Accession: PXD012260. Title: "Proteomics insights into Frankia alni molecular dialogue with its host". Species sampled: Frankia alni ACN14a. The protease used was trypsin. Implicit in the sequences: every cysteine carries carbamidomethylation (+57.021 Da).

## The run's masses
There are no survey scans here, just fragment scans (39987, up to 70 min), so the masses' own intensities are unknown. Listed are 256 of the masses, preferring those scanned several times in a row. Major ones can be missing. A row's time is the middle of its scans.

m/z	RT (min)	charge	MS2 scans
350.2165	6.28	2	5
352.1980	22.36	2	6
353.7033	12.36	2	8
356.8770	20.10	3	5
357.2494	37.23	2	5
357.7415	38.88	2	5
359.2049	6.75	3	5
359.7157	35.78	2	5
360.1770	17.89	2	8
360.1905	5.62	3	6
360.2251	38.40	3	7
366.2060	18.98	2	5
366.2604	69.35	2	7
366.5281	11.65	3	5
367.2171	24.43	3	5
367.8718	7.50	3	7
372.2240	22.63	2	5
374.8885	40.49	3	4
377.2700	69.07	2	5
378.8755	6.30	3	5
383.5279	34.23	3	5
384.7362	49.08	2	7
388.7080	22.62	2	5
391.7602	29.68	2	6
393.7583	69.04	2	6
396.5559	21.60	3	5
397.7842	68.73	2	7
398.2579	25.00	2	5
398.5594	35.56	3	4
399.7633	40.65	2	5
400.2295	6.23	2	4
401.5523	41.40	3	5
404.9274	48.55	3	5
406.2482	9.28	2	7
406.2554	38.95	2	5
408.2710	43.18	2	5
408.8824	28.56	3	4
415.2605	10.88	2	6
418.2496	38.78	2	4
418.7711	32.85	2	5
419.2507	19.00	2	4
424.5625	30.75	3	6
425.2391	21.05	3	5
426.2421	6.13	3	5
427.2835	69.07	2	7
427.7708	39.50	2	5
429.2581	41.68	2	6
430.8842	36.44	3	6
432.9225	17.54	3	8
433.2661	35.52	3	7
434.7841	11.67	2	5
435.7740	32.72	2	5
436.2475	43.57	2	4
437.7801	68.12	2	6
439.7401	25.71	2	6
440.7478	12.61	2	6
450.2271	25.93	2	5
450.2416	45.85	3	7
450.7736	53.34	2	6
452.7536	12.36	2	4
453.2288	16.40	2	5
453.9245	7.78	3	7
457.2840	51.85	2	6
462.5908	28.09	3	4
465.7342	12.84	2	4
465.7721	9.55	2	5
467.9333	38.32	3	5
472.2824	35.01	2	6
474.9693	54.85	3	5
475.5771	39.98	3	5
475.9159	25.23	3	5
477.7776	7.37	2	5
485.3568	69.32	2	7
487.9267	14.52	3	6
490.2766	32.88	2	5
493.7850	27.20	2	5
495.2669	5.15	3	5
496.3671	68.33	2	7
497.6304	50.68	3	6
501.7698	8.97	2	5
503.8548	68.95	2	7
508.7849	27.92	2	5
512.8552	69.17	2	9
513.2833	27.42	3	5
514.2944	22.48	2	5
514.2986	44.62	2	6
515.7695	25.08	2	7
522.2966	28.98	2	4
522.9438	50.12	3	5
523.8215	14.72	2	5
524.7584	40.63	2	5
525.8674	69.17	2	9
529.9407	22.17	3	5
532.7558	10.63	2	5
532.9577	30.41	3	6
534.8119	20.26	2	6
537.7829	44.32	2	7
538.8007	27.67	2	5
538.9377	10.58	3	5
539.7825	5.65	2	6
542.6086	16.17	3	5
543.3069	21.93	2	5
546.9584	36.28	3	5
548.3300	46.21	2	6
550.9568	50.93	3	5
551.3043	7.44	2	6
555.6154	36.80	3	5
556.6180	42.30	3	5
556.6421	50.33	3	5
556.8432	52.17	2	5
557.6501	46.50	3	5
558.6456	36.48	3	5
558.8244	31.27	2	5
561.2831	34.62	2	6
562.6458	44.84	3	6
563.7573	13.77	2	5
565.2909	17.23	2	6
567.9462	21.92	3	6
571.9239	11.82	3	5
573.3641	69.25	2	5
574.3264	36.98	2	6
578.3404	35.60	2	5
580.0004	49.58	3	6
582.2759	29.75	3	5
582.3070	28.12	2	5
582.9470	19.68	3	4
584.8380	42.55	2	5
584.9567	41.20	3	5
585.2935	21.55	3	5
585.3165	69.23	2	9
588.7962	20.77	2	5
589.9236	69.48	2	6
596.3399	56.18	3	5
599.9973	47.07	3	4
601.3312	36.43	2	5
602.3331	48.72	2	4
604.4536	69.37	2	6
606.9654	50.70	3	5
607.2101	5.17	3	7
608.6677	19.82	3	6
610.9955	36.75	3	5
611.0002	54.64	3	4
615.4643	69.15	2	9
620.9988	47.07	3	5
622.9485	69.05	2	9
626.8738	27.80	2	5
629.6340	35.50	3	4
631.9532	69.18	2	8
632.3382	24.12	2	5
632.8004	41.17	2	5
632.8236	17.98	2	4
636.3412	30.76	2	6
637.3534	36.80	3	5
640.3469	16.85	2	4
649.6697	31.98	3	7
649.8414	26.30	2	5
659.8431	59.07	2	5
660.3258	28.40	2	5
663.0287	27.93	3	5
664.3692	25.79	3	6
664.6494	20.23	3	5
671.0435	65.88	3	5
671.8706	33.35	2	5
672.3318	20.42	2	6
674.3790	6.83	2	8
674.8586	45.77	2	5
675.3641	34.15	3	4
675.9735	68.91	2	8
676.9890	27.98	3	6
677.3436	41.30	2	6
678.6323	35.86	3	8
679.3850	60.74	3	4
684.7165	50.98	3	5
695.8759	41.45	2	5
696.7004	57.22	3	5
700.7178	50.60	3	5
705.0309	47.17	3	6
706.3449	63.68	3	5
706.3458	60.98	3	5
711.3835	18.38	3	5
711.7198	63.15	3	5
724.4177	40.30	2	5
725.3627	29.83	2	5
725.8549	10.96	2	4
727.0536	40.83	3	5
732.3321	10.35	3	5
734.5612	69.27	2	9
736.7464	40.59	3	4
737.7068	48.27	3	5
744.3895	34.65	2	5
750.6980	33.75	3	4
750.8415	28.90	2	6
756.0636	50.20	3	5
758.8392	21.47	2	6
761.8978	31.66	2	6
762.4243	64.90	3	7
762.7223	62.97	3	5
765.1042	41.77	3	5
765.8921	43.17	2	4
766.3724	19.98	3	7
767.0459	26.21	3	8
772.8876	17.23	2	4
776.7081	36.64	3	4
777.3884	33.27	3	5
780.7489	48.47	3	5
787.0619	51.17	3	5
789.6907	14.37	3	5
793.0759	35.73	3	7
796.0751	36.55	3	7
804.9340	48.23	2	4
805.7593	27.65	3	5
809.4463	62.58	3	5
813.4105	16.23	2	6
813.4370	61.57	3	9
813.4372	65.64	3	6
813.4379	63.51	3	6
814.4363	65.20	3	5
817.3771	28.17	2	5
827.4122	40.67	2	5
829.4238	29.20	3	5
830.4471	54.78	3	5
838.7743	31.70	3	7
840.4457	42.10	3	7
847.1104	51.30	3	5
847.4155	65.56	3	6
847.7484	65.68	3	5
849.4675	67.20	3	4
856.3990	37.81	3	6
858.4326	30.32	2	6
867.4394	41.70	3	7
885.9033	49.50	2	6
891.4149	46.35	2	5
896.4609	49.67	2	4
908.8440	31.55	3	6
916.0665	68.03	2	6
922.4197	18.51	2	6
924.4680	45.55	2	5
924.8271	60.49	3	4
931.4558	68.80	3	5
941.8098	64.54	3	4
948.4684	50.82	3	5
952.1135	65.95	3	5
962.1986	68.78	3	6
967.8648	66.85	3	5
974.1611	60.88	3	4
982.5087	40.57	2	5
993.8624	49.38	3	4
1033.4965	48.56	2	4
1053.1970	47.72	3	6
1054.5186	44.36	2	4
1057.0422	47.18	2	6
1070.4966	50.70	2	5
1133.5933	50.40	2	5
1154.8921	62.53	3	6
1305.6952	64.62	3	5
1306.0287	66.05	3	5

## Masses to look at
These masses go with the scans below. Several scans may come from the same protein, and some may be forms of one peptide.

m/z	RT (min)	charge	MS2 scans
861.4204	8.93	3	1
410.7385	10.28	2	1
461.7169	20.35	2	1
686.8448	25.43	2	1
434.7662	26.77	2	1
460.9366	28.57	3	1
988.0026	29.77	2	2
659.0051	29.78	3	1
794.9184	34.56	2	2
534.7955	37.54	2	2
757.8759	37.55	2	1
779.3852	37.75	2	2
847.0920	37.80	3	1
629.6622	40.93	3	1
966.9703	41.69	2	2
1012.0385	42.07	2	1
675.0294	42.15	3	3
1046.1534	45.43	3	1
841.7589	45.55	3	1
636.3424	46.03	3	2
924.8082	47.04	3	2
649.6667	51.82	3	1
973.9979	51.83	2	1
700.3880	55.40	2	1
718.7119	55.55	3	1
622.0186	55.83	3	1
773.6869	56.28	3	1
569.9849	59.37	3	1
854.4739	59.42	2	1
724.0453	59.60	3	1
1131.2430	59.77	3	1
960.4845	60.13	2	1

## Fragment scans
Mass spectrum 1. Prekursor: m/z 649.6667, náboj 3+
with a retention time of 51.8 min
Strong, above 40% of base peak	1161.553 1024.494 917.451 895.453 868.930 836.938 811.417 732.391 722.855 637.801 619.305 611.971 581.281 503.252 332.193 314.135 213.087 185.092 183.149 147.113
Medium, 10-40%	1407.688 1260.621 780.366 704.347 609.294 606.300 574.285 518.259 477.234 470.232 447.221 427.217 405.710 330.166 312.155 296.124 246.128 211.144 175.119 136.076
Matched peaks: 332.19 [y3], 213.09 [int PD], 895.45 [y8], 1161.55 [y10], 619.31 [y6], 1024.49 [y9], 581.28 [y10++], 314.14 [int PDT], 868.93 [y15++], 611.97 [y16+++], 811.42 [y14++], 147.11 [y1], 732.39 [y7], 185.09 [int PD-CO], 183.15 [a2], 917.45 [y16++], 704.35 [y12++], 518.26 [y5], 1260.62 [y11], 447.22 [y4], 312.16 [int DTI-H2O], 574.29 [int PDTIF], 296.12 [int PDT-H2O], 330.17 [int DTI], 211.14 [b2], 1407.69 [y12], 136.08 [imm Y], 477.23 [int DTIF], 427.22 [b4]
Candidates, best first:
#1 LPDTIFVHEYLTADGQK (99%)

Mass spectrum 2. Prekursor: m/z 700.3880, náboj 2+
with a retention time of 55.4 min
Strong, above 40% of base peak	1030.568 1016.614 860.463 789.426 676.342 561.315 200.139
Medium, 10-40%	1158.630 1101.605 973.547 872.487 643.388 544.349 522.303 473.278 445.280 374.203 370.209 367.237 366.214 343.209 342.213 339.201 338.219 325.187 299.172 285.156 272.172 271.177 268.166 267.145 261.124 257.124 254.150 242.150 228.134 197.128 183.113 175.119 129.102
Matched peaks: 860.46 [y8], 1030.57 [y10], 561.32 [y5], 789.43 [y7], 676.34 [y6], 1158.63 [y12], 342.21 [a5], 973.55 [y9], 299.17 [b4], 272.17 [y2], 271.18 [a4], 1101.61 [y11], 175.12 [y1], 522.30 [b7-H2O], 343.21 [y3], 370.21 [b5], 242.15 [b3]
Candidates, best first:
#1 AGLGAGLAIDAFAPR (99%)
Further peaks fit a co-eluting peptide: QVGVPYIVVALNK, 2+, precursor 700.42. Ions: 228.13 [b2], 285.16 [b3], 445.28 [y4], 544.35 [y5], 1016.61 [y9]

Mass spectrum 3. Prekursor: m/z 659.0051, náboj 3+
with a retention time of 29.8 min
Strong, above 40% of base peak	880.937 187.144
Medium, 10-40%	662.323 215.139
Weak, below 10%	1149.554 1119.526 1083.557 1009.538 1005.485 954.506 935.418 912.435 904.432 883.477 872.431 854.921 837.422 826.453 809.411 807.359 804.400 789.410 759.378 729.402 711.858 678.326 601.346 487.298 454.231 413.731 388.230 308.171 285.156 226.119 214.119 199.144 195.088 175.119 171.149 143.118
Matched peaks: 880.94 [y18++], 187.14 [a2], 215.14 [b2], 837.42 [y17++], 388.23 [y4], 759.38 [y15++], 1149.55 [b11], 175.12 [y1], 214.12 [int NV], 285.16 [int NVA], 729.40 [y8], 826.45 [y9], 872.43 [y18-NH3++], 883.48 [y10], 413.73 [y9++], 226.12 [int AGP], 487.30 [y5], 954.51 [y11], 601.35 [y6], 1083.56 [y12]
Candidates, best first:
#1 TISGVYRDEAGPAGNVAAAR (99%)

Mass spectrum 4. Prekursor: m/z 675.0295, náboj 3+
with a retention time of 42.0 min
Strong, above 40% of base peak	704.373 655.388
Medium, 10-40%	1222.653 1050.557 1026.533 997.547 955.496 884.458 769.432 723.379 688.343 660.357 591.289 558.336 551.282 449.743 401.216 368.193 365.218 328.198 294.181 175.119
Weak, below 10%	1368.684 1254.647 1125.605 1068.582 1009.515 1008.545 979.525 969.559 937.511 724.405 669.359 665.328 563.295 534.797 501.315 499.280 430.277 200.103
Matched peaks: 704.37 [b6], 655.39 [y7], 401.22 [b7++], 660.36 [y14++], 769.43 [y8], 1026.53 [y11], 328.20 [y7++], 955.50 [y10], 884.46 [y9], 449.74 [b8++], 591.29 [b5], 558.34 [y6], 368.19 [int PGAAA], 551.28 [int PPVAAD], 365.22 [int PPVA], 294.18 [int PPV], 997.55 [b9], 1222.65 [y13], 175.12 [y1], 499.28 [b9++], 1254.65 [b12], 501.32 [y5], 430.28 [y4], 200.10 [int GAA], 1068.58 [b10], 534.80 [b10++], 1125.61 [y12], 563.30 [a5], 1368.68 [b13], 669.36 [precursor-NH3+++], 1009.52 [y11-NH3]
Candidates, best first:
#1 YRDGVIPPVAADNPGAAALR (99%)

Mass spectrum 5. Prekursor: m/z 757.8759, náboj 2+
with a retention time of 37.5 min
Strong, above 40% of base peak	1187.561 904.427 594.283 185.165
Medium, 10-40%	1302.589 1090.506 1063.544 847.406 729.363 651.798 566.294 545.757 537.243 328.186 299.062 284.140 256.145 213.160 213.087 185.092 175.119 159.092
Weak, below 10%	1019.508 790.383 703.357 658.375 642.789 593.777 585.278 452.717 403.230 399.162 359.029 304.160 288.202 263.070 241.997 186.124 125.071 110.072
Matched peaks: 594.28 [y10++], 904.43 [y8], 1187.56 [y10], 185.17 [a2], 1090.51 [y9], 545.76 [y9++], 175.12 [y1], 284.14 [int PW], 256.15 [int PW-CO], 651.80 [y11++], 847.41 [y7], 159.09 [imm W], 213.16 [b2], 1302.59 [y11], 328.19 [b3], 213.09 [int DP], 537.24 [y9-NH3++], 566.29 [y4], 185.09 [int DP-CO], 703.36 [y5], 452.72 [y8++], 790.38 [y6], 110.07 [imm H], 403.23 [y3], 642.79 [y11-H2O++], 304.16 [y2], 585.28 [y10-H2O++]
Candidates, best first:
#1 VIDPWGGSHYVER (99%)

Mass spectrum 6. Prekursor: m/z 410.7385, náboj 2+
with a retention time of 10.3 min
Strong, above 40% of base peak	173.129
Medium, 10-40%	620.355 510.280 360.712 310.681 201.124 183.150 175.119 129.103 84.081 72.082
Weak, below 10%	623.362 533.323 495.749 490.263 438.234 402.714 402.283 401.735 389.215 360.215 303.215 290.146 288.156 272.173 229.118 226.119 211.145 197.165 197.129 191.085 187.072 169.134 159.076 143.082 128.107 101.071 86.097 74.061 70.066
Matched peaks: 173.13 [a2], 620.36 [y5], 84.08 [imm K-NH3], 175.12 [y1], 201.12 [b2], 310.68 [y5++], 72.08 [imm V], 402.28 [y3], 74.06 [a1], 533.32 [y4], 360.22 [y6++], 303.22 [y2], 401.74 [precursor-H2O++], 288.16 [b3]
Candidates, best first:
#1 TVSMVKR (99%)

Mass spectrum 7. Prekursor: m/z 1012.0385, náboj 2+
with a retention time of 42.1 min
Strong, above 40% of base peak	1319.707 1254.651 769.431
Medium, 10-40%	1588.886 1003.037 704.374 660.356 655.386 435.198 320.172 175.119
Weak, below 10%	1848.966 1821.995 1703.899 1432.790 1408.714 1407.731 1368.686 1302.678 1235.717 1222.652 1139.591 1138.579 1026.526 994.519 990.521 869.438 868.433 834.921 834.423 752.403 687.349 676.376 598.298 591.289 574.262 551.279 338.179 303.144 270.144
The same neutral mass as scan 4, in a different charge state and at about the same time. Shared peaks include scan 4's b12, b13, y1, y7, y8, y11, y13 and y14++.
Matched peaks: 769.43 [y8], 1254.65 [b12], 1319.71 [y14], 704.37 [b6], 175.12 [y1], 435.20 [b3], 1588.89 [y17], 660.36 [y14++], 1003.04 [precursor-H2O++], 655.39 [y7], 320.17 [b2], 1368.69 [b13], 1848.97 [b19], 1302.68 [y14-NH3], 303.14 [b2-NH3], 676.38 [a6], 574.26 [b5-NH3], 591.29 [b5], 1026.53 [y11], 551.28 [int PPVAAD], 1703.90 [y18], 1222.65 [y13], 752.40 [y8-NH3], 868.43 [b18++], 1432.79 [y15], 687.35 [b6-NH3]
Candidates, best first:
#1 YRDGVIPPVAADNPGAAALR (99%)

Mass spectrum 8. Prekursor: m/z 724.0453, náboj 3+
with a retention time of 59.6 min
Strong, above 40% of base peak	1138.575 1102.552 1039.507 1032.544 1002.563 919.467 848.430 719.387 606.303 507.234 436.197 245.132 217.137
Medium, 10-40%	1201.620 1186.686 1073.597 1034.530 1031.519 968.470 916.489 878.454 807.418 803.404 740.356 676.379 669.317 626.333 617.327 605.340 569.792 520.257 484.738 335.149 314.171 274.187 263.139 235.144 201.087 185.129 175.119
Matched peaks: 606.30 [y5], 507.23 [y4], 919.47 [y8], 848.43 [y7], 1138.58 [b12], 1039.51 [b11], 1032.54 [y9], 719.39 [y6], 436.20 [y3], 175.12 [y1], 740.36 [b8], 520.26 [b11++], 569.79 [b12++], 484.74 [b10++], 968.47 [b10], 335.15 [y2], 314.17 [int LAE], 626.33 [b13++], 201.09 [int AE], 185.13 [int AL], 617.33 [b13-H2O++], 669.32 [b7]
Candidates, best first:
#1 KEDAGPAALDAVLAELVATCR (99%)

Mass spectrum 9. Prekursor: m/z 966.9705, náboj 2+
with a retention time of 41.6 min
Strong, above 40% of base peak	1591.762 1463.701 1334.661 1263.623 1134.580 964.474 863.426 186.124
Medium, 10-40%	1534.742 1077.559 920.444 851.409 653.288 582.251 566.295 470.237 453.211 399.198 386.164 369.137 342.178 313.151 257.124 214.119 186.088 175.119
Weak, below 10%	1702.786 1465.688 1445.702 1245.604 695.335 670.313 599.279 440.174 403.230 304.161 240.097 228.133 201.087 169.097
Matched peaks: 1134.58 [y10], 964.47 [y8], 863.43 [y7], 1334.66 [y12], 1263.62 [y11], 186.12 [a2], 1591.76 [y15], 1463.70 [y13], 214.12 [b2], 342.18 [b3], 566.30 [y4], 175.12 [y1], 1077.56 [y9], 453.21 [b5-NH3], 257.12 [int QGA], 399.20 [b4], 1534.74 [y14], 582.25 [b6-NH3], 851.41 [y16-H2O++], 186.09 [int QG], 470.24 [b5], 386.16 [int QGAE], 653.29 [b7-NH3], 1702.79 [y16-NH3], 201.09 [int AE], 599.28 [b6], 169.10 [int PA], 1245.60 [y11-H2O], 403.23 [y3], 695.34 [y5], 670.31 [b7], 304.16 [y2], 1445.70 [y13-H2O], 228.13 [int VQ]
Candidates, best first:
#1 NVQGAEAEGITPAEYVER (99%)

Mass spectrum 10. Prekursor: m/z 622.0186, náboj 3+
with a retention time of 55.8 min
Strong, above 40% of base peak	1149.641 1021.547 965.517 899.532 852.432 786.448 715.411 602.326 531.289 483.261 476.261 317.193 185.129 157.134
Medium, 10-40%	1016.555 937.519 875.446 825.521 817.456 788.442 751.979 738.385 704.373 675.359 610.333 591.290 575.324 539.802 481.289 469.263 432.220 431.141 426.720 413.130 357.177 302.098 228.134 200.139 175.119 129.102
Matched peaks: 786.45 [y8], 602.33 [y6], 852.43 [b8], 715.41 [y7], 531.29 [y5], 965.52 [b9], 899.53 [y9], 1149.64 [b11], 317.19 [y3], 483.26 [b9++], 426.72 [b8++], 200.14 [int NL-CO], 175.12 [y1], 575.32 [b11++], 481.29 [b5], 432.22 [y4], 738.39 [b7], 610.33 [b6], 937.52 [a9], 539.80 [b10++], 228.13 [int NL], 357.18 [int AVDA], 817.46 [y16-NH3++]
Candidates, best first:
#1 RGPGLEQNLLALAVDAAR (99%)
Further peaks fit a co-eluting peptide: LAEDDAVKGFLLDGFPR, 3+, precursor 621.66. Ions: 185.13 [b2], 476.26 [y4], 591.29 [y5], 704.37 [y6], 1021.55 [y9]

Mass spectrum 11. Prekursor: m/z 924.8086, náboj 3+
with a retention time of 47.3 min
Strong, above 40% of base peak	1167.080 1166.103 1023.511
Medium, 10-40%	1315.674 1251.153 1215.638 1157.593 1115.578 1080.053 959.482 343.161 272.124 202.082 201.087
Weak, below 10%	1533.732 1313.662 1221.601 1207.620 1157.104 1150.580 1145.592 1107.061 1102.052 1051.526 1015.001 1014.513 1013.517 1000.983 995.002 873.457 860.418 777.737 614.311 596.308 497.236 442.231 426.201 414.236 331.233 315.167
Matched peaks: 1166.10 [y21++], 1023.51 [y18++], 343.16 [b4], 1115.58 [y20++], 1215.64 [y22++], 1080.05 [y19++], 272.12 [b3], 1251.15 [y23++], 1157.59 [y21-NH3++], 201.09 [int AE], 1315.67 [y24++], 1221.60 [b23++], 442.23 [b5], 873.46 [y15++], 414.24 [a5], 1014.51 [y18-H2O++], 1013.52 [b20-H2O++], 1157.10 [y21-H2O++], 1313.66 [b25++], 1015.00 [y18-NH3++], 995.00 [y17++], 596.31 [b7-H2O], 1107.06 [y20-NH3++], 315.17 [a4], 331.23 [y3], 614.31 [b7]
Candidates, best first:
#1 AAEAVTAIGNEGNRYVEAARPWDLAK (90%)

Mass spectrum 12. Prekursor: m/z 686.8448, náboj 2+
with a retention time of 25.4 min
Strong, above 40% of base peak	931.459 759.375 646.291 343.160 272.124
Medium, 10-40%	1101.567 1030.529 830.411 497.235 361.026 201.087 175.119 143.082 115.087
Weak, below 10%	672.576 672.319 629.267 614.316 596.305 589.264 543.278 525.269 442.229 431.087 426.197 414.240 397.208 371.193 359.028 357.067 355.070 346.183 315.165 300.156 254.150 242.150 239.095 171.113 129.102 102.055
Compared with scan 11, the neutral mass is about 1399.73 Da lighter. The peaks in common include that scan's b3, b4, b5 and b7.
Matched peaks: 931.46 [y9], 646.29 [y6], 343.16 [b4], 272.12 [b3], 759.38 [y7], 143.08 [b2], 830.41 [y8], 1030.53 [y10], 201.09 [int AE], 175.12 [y1], 115.09 [a2], 1101.57 [y11], 346.18 [y3], 596.31 [b7-H2O], 589.26 [y5], 371.19 [int AEAV], 442.23 [b5], 315.17 [a4], 543.28 [b6], 614.32 [b7], 242.15 [int AIG], 102.06 [imm E], 171.11 [int AV], 525.27 [b6-H2O], 629.27 [y6-NH3], 300.16 [int EAV]
Candidates, best first:
#1 AAEAVTAIGNEGNR (99%)

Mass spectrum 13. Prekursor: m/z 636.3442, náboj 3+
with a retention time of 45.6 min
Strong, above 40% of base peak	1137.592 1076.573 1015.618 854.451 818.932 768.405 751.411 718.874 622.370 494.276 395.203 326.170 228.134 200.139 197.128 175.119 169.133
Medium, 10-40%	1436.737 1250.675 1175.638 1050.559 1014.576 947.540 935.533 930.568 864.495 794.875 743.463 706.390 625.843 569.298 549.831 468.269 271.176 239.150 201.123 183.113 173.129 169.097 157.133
Matched peaks: 1137.59 [y10], 718.87 [y13++], 200.14 [b2], 854.45 [y16++], 175.12 [y1], 751.41 [y6], 494.28 [y4], 622.37 [y5], 768.41 [y14++], 395.20 [y3], 818.93 [y15++], 935.53 [y8], 864.50 [y7], 1050.56 [y9], 1250.68 [y11], 1436.74 [y13], 468.27 [y8++], 569.30 [y10++], 173.13 [int TV-CO], 625.84 [y11++], 201.12 [int TV], 271.18 [b3], 183.11 [b2-NH3]
Candidates, best first:
#1 AKATVGEISDALEKVYGR (99%)

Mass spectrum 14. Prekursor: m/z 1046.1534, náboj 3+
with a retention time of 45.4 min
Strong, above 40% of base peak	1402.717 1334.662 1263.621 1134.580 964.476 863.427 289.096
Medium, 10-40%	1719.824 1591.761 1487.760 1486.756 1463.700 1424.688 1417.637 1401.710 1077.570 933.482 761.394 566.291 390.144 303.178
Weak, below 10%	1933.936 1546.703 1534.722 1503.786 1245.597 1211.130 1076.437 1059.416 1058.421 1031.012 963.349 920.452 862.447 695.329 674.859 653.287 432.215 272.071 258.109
Compared with scan 9, the neutral mass is about 1203.51 Da heavier. The peaks in common include scan 9's y8, y9, y10, y11, y12, y13, y14 and y15. Moved by the same mass: scan 9's b2 to 1417.64 (b13 here).
Matched peaks: 863.43 [y7], 1134.58 [y10], 964.48 [y8], 1263.62 [y11], 289.10 [b2], 1334.66 [y12], 1591.76 [y15], 1463.70 [y13], 1077.57 [y9], 390.14 [b3], 566.29 [y4], 1417.64 [b13], 1424.69 [y27++], 1719.82 [y16], 695.33 [y5], 272.07 [b2-NH3], 1076.44 [b10], 1059.42 [b10-NH3], 1031.01 [y19++], 258.11 [int GAE], 1534.72 [y14], 1058.42 [b10-H2O], 963.35 [b9], 432.22 [y7++], 1245.60 [y11-H2O]
Candidates, best first:
#1 CQTGTDDNALKNVQGAEAEGITPAEYVER (99%)

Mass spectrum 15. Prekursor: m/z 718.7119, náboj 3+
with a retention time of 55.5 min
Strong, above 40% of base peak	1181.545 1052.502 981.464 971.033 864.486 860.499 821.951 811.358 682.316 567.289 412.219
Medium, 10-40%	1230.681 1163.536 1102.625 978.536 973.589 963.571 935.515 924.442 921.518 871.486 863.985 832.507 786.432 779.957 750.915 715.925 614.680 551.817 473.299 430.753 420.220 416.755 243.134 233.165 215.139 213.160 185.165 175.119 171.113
Matched peaks: 981.46 [y9], 811.36 [y7], 1052.50 [y10], 682.32 [y6], 567.29 [y5], 860.50 [b7], 1181.55 [y11], 185.17 [int VL-CO], 924.44 [y8], 175.12 [y1], 420.22 [y4], 1102.63 [b9], 551.82 [b9++], 213.16 [int VL], 430.75 [b7++], 973.59 [b8], 832.51 [a7], 243.13 [int IE], 1230.68 [b11], 171.11 [int GL], 215.14 [int IE-CO], 1163.54 [y11-H2O]
Candidates, best first:
#1 KREVLSFIEAGLEDFSASR (99%)

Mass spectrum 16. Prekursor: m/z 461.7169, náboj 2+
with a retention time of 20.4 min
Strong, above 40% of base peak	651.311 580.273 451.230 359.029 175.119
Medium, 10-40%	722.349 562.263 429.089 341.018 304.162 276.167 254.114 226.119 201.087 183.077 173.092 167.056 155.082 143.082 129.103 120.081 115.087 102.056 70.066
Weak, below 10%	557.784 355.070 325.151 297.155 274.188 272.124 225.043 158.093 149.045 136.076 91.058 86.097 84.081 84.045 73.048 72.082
Matched peaks: 580.27 [y4], 451.23 [y3], 651.31 [y5], 175.12 [y1], 173.09 [a2], 120.08 [imm F], 201.09 [b2], 254.11 [b3-H2O], 722.35 [y6], 143.08 [int AA], 115.09 [int AA-CO], 183.08 [b2-H2O], 102.06 [a1], 562.26 [y4-H2O], 304.16 [y2], 325.15 [b4-H2O], 272.12 [b3], 84.05 [imm E-H2O], 158.09 [y1-NH3]
Candidates, best first:
#1 EAAAEFER (99%)

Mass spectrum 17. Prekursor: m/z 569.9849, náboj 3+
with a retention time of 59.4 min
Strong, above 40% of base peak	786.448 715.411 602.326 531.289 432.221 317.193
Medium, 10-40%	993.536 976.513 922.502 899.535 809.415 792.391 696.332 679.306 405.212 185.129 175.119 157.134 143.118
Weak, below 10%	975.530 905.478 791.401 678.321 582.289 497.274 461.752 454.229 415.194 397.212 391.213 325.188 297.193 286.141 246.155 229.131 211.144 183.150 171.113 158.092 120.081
Relative to scan 10, this peptide measures about 156.10 Da lighter. Shared peaks include that scan's y1, y3, y4, y5, y6, y7, y8 and y9. Shifted by that mass: scan 10's b5 to 325.19 (b4 here), b6 to 454.23 (b5 here), b7 to 582.29 (b6 here), b8 to 696.33 (b7 here), b9 to 809.42 (b8 here).
Matched peaks: 602.33 [y6], 531.29 [y5], 786.45 [y8], 317.19 [y3], 432.22 [y4], 715.41 [y7], 809.42 [b8], 792.39 [b8-NH3], 696.33 [b7], 993.54 [b10], 175.12 [y1], 157.13 [int LA-CO], 185.13 [int LA], 679.31 [b7-NH3], 899.54 [y9], 922.50 [b9], 976.51 [b10-NH3], 143.12 [int GL-CO], 582.29 [b6], 975.53 [b10-H2O], 791.40 [b8-H2O], 297.19 [a4], 905.48 [b9-NH3], 286.14 [int AVD], 246.16 [y2], 158.09 [y1-NH3], 454.23 [b5], 229.13 [y2-NH3], 397.21 [int PGLE], 415.19 [y4-NH3], 678.32 [b7-H2O], 325.19 [b4], 171.11 [int GL]
Candidates, best first:
#1 GPGLEQNLLALAVDAAR (99%)

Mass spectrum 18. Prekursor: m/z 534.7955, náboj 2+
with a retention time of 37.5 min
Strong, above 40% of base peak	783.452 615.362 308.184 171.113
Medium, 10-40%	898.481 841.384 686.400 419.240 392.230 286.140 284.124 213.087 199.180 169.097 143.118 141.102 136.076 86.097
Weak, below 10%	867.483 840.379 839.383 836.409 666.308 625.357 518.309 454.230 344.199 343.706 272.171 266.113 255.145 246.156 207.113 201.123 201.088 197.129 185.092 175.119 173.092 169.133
Matched peaks: 783.45 [y7], 615.36 [y5], 308.18 [y5++], 171.11 [b2], 143.12 [a2], 169.10 [int PA], 286.14 [b3], 141.10 [int PA-CO], 284.12 [int ADP], 686.40 [y6], 213.09 [int DP], 898.48 [y8], 392.23 [y7++], 419.24 [y3], 175.12 [y1], 185.09 [int DP-CO], 272.17 [y2], 518.31 [y4], 197.13 [int PV], 169.13 [int PV-CO], 343.71 [y6++], 454.23 [b5], 255.15 [y2-NH3], 344.20 [int PVF]
Candidates, best first:
#1 VADPAPVFPR (99%)

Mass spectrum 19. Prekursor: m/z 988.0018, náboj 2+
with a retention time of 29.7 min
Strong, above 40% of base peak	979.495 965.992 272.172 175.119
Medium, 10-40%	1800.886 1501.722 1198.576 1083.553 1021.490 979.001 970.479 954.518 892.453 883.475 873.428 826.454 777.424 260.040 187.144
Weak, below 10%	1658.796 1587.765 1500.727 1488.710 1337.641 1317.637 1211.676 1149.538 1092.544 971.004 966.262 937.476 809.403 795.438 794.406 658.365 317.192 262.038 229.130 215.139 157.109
Same neutral mass as scan 3, at another charge and at about the same time. Recurring here: scan 3's b2, b11, y1, y9, y10, y11 and y12.
Matched peaks: 979.50 [precursor-NH3++], 175.12 [y1], 1083.55 [y12], 979.00 [precursor-H2O++], 954.52 [y11], 892.45 [b8], 1021.49 [b9], 1198.58 [y13], 883.48 [y10], 187.14 [a2], 826.45 [y9], 1800.89 [b19], 777.42 [b7], 1501.72 [y15-NH3 isotope], 1500.73 [y15-NH3], 229.13 [y2-NH3], 1587.77 [b16], 1658.80 [b17], 1317.64 [b13], 1092.54 [b10], 658.37 [y7], 1488.71 [b15], 157.11 [y1-H2O], 794.41 [b16++], 1337.64 [y14-NH3], 317.19 [y3], 1149.54 [b11], 215.14 [b2], 937.48 [y19++]
Candidates, best first:
#1 TISGVYRDEAGPAGNVAAAR (99%)

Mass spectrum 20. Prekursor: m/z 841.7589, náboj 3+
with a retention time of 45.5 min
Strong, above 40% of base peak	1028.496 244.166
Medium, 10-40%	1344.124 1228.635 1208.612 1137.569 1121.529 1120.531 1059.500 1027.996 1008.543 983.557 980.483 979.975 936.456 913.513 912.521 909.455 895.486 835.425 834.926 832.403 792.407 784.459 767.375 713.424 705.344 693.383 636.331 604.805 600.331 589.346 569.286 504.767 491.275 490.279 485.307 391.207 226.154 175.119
Matched peaks: 244.17 [y2], 784.46 [y8], 983.56 [y10], 705.34 [b14++], 485.31 [y5], 569.29 [b10++], 912.52 [y9], 713.42 [y7], 1121.53 [b10-NH3 isotope], 504.77 [b9++], 1228.64 [y13], 604.81 [b11++], 600.33 [y6], 1120.53 [b10-NH3], 693.38 [b6], 1208.61 [b11], 1137.57 [b10], 1008.54 [b9], 895.49 [y9-NH3], 909.46 [b8], 226.15 [y2-H2O]
Candidates, best first:
#1 KAWGHISEVEASGGMAQAIDAGIPK (99%)

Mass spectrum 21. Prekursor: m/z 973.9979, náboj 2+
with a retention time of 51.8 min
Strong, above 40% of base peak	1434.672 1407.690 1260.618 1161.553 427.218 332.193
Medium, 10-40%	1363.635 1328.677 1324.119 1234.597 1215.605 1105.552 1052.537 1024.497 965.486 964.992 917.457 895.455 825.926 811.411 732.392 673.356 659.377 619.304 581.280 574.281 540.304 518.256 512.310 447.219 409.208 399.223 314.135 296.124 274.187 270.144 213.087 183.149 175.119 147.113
Same neutral mass as scan 1, in a different charge state and at about the same time. Recurring here: scan 1's y8, y9, y10, y10++, y11, y12, y14++ and y16++.
Matched peaks: 1161.55 [y10], 332.19 [y3], 1407.69 [y12], 427.22 [b4], 1260.62 [y11], 1024.50 [y9], 314.14 [int PDT], 895.46 [y8], 409.21 [b4-H2O], 619.30 [y6], 917.46 [y16++], 512.31 [a5], 147.11 [y1], 296.12 [int PDT-H2O], 213.09 [int PD], 447.22 [y4], 965.49 [precursor-NH3++], 183.15 [a2], 518.26 [y5], 732.39 [y7], 1215.61 [b10], 673.36 [int PDTIFV], 581.28 [y10++], 540.30 [b5], 1052.54 [b9], 399.22 [a4], 1328.68 [b11], 964.99 [precursor-H2O++], 811.41 [y14++]
Candidates, best first:
#1 LPDTIFVHEYLTADGQK (99%)

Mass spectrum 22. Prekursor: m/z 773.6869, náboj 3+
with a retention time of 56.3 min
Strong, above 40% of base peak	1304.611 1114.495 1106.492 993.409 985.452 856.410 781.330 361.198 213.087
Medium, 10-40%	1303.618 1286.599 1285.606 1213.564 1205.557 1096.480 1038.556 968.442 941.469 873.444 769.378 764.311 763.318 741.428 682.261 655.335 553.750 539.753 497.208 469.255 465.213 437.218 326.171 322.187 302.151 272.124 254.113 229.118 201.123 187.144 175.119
Matched peaks: 1114.50 [y8], 781.33 [b7], 856.41 [y6], 993.41 [b9], 985.45 [y7], 213.09 [int PD], 1106.49 [b10], 175.12 [y1], 497.21 [b9++], 763.32 [b7-H2O], 469.26 [y3], 1213.56 [y9], 322.19 [y2], 326.17 [int PDL], 655.34 [y4], 769.38 [y5], 1096.48 [y8-H2O], 553.75 [b10++], 201.12 [int TV], 229.12 [int DL], 682.26 [b6], 1205.56 [b11]
Candidates, best first:
#1 CPEHGTVPDLVEESNWFFR (99%)

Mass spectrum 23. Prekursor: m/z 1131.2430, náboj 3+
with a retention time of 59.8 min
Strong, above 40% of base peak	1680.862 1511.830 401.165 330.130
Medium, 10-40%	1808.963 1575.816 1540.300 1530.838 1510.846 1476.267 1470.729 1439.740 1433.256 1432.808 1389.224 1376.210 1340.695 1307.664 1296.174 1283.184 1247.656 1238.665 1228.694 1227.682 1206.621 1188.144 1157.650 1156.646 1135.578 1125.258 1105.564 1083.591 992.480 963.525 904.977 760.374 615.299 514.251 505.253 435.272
Matched peaks: 1680.86 [y15], 330.13 [b3], 401.17 [b4], 1439.74 [y26++], 1188.14 [y22++], 963.53 [y8], 1389.22 [y25++], 1808.96 [y16], 1307.66 [y12], 1135.58 [y10], 435.27 [y3], 1296.17 [y24++], 1238.67 [y23++], 615.30 [b6], 1206.62 [y11], 514.25 [b5], 904.98 [y16++], 1470.73 [y13]
Candidates, best first:
#1 DVDALTWDTPEGIAVKPLYTAGDTAQLDFLR (99%)

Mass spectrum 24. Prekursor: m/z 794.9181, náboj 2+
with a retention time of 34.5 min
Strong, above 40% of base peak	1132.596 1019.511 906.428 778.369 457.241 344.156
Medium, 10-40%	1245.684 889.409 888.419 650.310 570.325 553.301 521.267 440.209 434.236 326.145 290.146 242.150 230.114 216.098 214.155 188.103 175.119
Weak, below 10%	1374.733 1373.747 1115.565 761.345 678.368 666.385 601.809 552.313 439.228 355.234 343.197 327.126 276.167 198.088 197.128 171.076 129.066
Matched peaks: 1019.51 [y9], 906.43 [y8], 1132.60 [y10], 344.16 [b3], 457.24 [b4], 778.37 [y7], 1245.68 [y11], 521.27 [y5], 650.31 [y6], 889.41 [y8-NH3], 326.15 [b3-H2O], 216.10 [b2], 175.12 [y1], 242.15 [int QL], 570.33 [b5], 230.11 [int TQ], 440.21 [b4-NH3], 888.42 [y8-H2O], 214.16 [int QL-CO], 188.10 [a2], 553.30 [b5-NH3], 434.24 [y4], 198.09 [b2-H2O], 327.13 [b3-NH3], 1373.75 [y12], 355.23 [int QLL], 276.17 [y2], 439.23 [b4-H2O], 666.39 [b6-NH3], 761.35 [y7-NH3], 678.37 [y12-H2O++], 343.20 [int TQL], 552.31 [b5-H2O], 1115.57 [y10-NH3]
Candidates, best first:
#1 NTQLLLQQESGTTR (99%)

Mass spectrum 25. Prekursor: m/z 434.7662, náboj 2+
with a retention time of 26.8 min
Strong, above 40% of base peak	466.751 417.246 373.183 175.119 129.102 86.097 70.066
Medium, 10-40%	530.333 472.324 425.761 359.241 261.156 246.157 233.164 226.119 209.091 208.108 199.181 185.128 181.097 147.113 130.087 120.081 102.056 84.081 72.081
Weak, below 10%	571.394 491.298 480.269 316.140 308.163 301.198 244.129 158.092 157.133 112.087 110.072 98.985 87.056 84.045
Matched peaks: 86.10 [imm L/I], 129.10 [y1-H2O], 70.07 [imm P], 417.25 [y4], 425.76 [precursor-H2O++], 72.08 [imm V], 261.16 [y2], 147.11 [y1], 208.11 [b2-H2O], 84.08 [imm K-NH3], 226.12 [b2], 209.09 [b2-NH3], 130.09 [y1-NH3], 530.33 [y5], 84.05 [imm Q-NH3], 491.30 [b5-H2O], 244.13 [y2-NH3], 87.06 [imm N]
Candidates, best first:
#1 QPLIGVNK (99%)

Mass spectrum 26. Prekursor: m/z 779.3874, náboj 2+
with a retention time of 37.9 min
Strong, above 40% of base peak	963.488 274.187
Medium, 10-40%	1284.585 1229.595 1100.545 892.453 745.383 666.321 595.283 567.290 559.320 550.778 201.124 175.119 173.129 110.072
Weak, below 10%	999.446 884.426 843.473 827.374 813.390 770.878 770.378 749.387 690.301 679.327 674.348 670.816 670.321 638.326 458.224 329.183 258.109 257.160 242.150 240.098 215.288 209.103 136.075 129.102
Matched peaks: -
Candidates, best first: none found

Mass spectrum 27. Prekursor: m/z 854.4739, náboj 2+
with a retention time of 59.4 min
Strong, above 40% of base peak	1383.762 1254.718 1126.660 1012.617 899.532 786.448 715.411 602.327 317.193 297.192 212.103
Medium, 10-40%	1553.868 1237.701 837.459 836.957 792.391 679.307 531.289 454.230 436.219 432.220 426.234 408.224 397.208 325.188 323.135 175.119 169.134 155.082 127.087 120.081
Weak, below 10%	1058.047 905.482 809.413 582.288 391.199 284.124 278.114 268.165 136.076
The same neutral mass as scan 17, in a different charge state and at about the same time. The peaks in common include that scan's y1, y3, y4, y5, y6, y7, y8 and y9.
Matched peaks: 899.53 [y9], 786.45 [y8], 297.19 [a4], 1254.72 [y12], 1126.66 [y11], 317.19 [y3], 715.41 [y7], 602.33 [y6], 1383.76 [y13], 212.10 [b3], 1012.62 [y10], 175.12 [y1], 155.08 [b2], 432.22 [y4], 792.39 [b8-NH3], 531.29 [y5], 679.31 [b7-NH3], 1237.70 [y12-NH3], 325.19 [b4], 454.23 [b5], 127.09 [a2], 436.22 [b5-H2O], 426.23 [a5], 1553.87 [y15], 397.21 [int PGLE], 582.29 [b6], 268.17 [int PGL], 905.48 [b9-NH3], 809.41 [b8]
Candidates, best first:
#1 GPGLEQNLLALAVDAAR (99%)

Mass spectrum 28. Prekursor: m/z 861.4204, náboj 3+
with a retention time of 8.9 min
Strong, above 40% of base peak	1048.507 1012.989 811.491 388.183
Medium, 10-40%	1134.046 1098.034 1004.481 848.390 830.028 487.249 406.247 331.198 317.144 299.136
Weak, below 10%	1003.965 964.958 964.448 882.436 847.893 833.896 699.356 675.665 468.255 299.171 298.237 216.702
Matched peaks: 1012.99 [y21++], 1048.51 [y22++], 388.18 [b4], 317.14 [b3], 331.20 [y3], 1004.48 [y21-NH3++], 299.14 [b3-H2O], 1098.03 [y23++], 487.25 [b5], 964.96 [y20++ isotope], 1003.97 [y21-H2O++], 882.44 [y9], 468.26 [y4], 964.45 [y20++], 299.17 [int QAV]
Candidates, best first:
#1 STQAVAPGQAAHSGQTAHSGQAAHPSK (90%)

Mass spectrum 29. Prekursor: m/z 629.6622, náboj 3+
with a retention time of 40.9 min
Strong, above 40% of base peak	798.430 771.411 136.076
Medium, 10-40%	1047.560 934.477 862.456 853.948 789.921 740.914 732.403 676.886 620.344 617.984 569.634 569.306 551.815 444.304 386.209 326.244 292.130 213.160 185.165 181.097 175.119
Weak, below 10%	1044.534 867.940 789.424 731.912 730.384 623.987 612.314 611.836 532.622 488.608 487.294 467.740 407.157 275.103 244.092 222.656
Matched peaks: 136.08 [imm Y], 798.43 [y13++], 620.34 [y10++], 740.91 [y12++], 853.95 [y14-NH3++], 676.89 [y11++], 175.12 [y1], 732.40 [y12-NH3++], 862.46 [y14++], 292.13 [b2], 789.92 [y13-NH3++], 444.30 [y3], 551.82 [y9++], 244.09 [int QD], 275.10 [b2-NH3], 487.29 [y8++], 789.42 [y13-H2O++], 611.84 [y10-NH3++], 730.38 [y6-NH3], 532.62 [y13+++], 731.91 [y12-H2O++], 222.66 [y3++], 623.99 [precursor-NH3+++], 407.16 [b3]
Candidates, best first:
#1 YQDQLHELISTDRLR (99%)

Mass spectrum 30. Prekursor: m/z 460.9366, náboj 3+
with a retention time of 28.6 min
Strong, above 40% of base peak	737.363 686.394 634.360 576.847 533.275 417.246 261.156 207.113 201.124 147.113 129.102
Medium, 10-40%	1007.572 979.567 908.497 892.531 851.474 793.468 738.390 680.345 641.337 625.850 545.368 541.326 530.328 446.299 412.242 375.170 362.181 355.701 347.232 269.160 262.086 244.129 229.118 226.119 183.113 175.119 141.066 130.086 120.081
Against scan 25, the neutral mass is about 512.27 Da heavier. Shared peaks include scan 25's y1, y2, y4 and y5. Shifted by that mass: scan 25's b2 to 738.39 (b7 here).
Matched peaks: 634.36 [y12++], 261.16 [y2], 129.10 [y1-H2O], 576.85 [y11++], 417.25 [y4], 147.11 [y1], 201.12 [a2], 229.12 [b2], 530.33 [y5], 226.12 [int QP], 851.47 [b8], 130.09 [y1-NH3], 244.13 [y2-NH3], 738.39 [b7], 541.33 [y10++], 641.34 [b6], 625.85 [y12-NH3++]
Candidates, best first:
#1 IDAGRQPLIGVNK (99%)

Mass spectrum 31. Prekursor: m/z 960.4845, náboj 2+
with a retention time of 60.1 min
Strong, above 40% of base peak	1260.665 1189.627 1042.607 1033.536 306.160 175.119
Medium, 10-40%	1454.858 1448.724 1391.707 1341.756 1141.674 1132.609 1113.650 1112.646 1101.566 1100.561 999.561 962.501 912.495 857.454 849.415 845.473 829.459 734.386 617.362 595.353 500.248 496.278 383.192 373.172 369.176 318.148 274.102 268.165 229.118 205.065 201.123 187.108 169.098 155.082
Matched peaks: 1189.63 [y11], 306.16 [y2], 1033.54 [y9], 175.12 [y1], 1260.67 [y12], 1448.72 [y14], 734.39 [y6], 373.17 [b4], 201.12 [b2], 274.10 [int TGD], 962.50 [y8], 849.42 [y7], 1391.71 [y13], 1132.61 [y10], 229.12 [int ID]
Candidates, best first:
#1 VTGDVGMAGVAIDSILDMR (99%)

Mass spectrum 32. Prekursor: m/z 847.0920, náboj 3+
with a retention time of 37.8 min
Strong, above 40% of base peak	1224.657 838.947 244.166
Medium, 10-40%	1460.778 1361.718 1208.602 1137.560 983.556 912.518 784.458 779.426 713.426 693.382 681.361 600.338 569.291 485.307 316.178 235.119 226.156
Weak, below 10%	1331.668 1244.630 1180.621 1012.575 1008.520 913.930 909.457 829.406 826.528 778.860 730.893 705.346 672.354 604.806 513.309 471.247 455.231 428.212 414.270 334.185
Relative to scan 20, the neutral mass is about 16.00 Da heavier. Recurring here: that scan's b14++, y2, y5, y6, y7, y8, y9 and y10. Moved by the same mass: that scan's y13 to 1244.63.
Matched peaks: 244.17 [y2], 784.46 [y8], 713.43 [y7], 983.56 [y10], 912.52 [y9], 1208.60 [b11], 600.34 [y6], 569.29 [b10++], 485.31 [y5], 693.38 [b6], 226.16 [y2-H2O], 1137.56 [b10], 1008.52 [b9], 705.35 [b14++], 455.23 [b8++], 909.46 [b8], 778.86 [b15++], 428.21 [int QAID], 1244.63 [y13], 913.93 [b18++], 604.81 [b11++], 1331.67 [y14], 414.27 [y4]
Candidates, best first:
#1 KAWGHISEVEASGGM(ox)AQAIDAGIPK (99%)
Further peaks fit a co-eluting peptide: HPVHPDADLSLPGLAR, 2+, precursor 847.95. Ions: 235.12 [b2], 334.19 [b3], 471.25 [b4], 1012.58 [y10], 1224.66 [y12], 1361.72 [y13], 1460.78 [y14]

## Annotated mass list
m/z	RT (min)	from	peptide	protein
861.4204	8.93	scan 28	STQAVAPGQAAHSGQTAHSGQAAHPSK	Reductase flavoprotein subunit (Q0RLC3)
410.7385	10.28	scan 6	TVSMVKR	metG
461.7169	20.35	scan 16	EAAAEFER	mutB
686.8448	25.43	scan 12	AAEAVTAIGNEGNR	metG
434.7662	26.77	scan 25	QPLIGVNK	mutB
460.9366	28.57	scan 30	IDAGRQPLIGVNK	mutB
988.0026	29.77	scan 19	TISGVYRDEAGPAGNVAAAR	mutB
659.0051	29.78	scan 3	TISGVYRDEAGPAGNVAAAR	mutB
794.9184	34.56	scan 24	NTQLLLQQESGTTR	mutB
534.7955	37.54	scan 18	VADPAPVFPR	metG
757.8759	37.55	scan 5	VIDPWGGSHYVER	mutB
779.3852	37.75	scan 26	not assigned	-
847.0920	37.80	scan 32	KAWGHISEVEASGGM(ox)AQAIDAGIPK	mutB
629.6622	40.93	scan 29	YQDQLHELISTDRLR	metG
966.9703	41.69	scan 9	NVQGAEAEGITPAEYVER	metG
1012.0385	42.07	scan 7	YRDGVIPPVAADNPGAAALR	metG
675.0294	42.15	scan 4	YRDGVIPPVAADNPGAAALR	metG
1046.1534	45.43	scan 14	CQTGTDDNALKNVQGAEAEGITPAEYVER	metG
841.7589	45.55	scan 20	KAWGHISEVEASGGMAQAIDAGIPK	mutB
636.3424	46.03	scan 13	AKATVGEISDALEKVYGR	mutB
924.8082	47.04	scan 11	AAEAVTAIGNEGNRYVEAARPWDLAK	metG
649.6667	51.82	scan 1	LPDTIFVHEYLTADGQK	metG
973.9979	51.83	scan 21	LPDTIFVHEYLTADGQK	metG
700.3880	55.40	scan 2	AGLGAGLAIDAFAPR	mutB
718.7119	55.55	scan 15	KREVLSFIEAGLEDFSASR	metG
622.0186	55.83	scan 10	RGPGLEQNLLALAVDAAR	mutB
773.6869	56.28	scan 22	CPEHGTVPDLVEESNWFFR	metG
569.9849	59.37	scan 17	GPGLEQNLLALAVDAAR	mutB
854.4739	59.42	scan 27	GPGLEQNLLALAVDAAR	mutB
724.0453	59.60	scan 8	KEDAGPAALDAVLAELVATCR	metG
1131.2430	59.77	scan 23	DVDALTWDTPEGIAVKPLYTAGDTAQLDFLR	mutB
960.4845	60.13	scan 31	VTGDVGMAGVAIDSILDMR	mutB

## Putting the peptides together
- Scans 1, 4, 6, 7, 8, 9, 11, 12, 14, 15, 18, 21, 22 and 29: 12 peptides of methionine--tRNA ligase (metG, Q0RS10). These scans cover residues 44-72, 144-162, 166-180, 187-205, 285-301, 364-390, 412-437, 441-461 and 489-498 of its 503 residues.
- Scans 2, 3, 5, 10, 13, 16, 17, 19, 20, 23, 24, 25, 27, 30, 31 and 32: 13 peptides of methylmalonyl-CoA mutase (mutB, Q0RFZ8). These scans cover residues 28-58, 128-146, 265-279, 381-407, 415-439, 453-465, 523-558 and 565-592 of its 731 residues.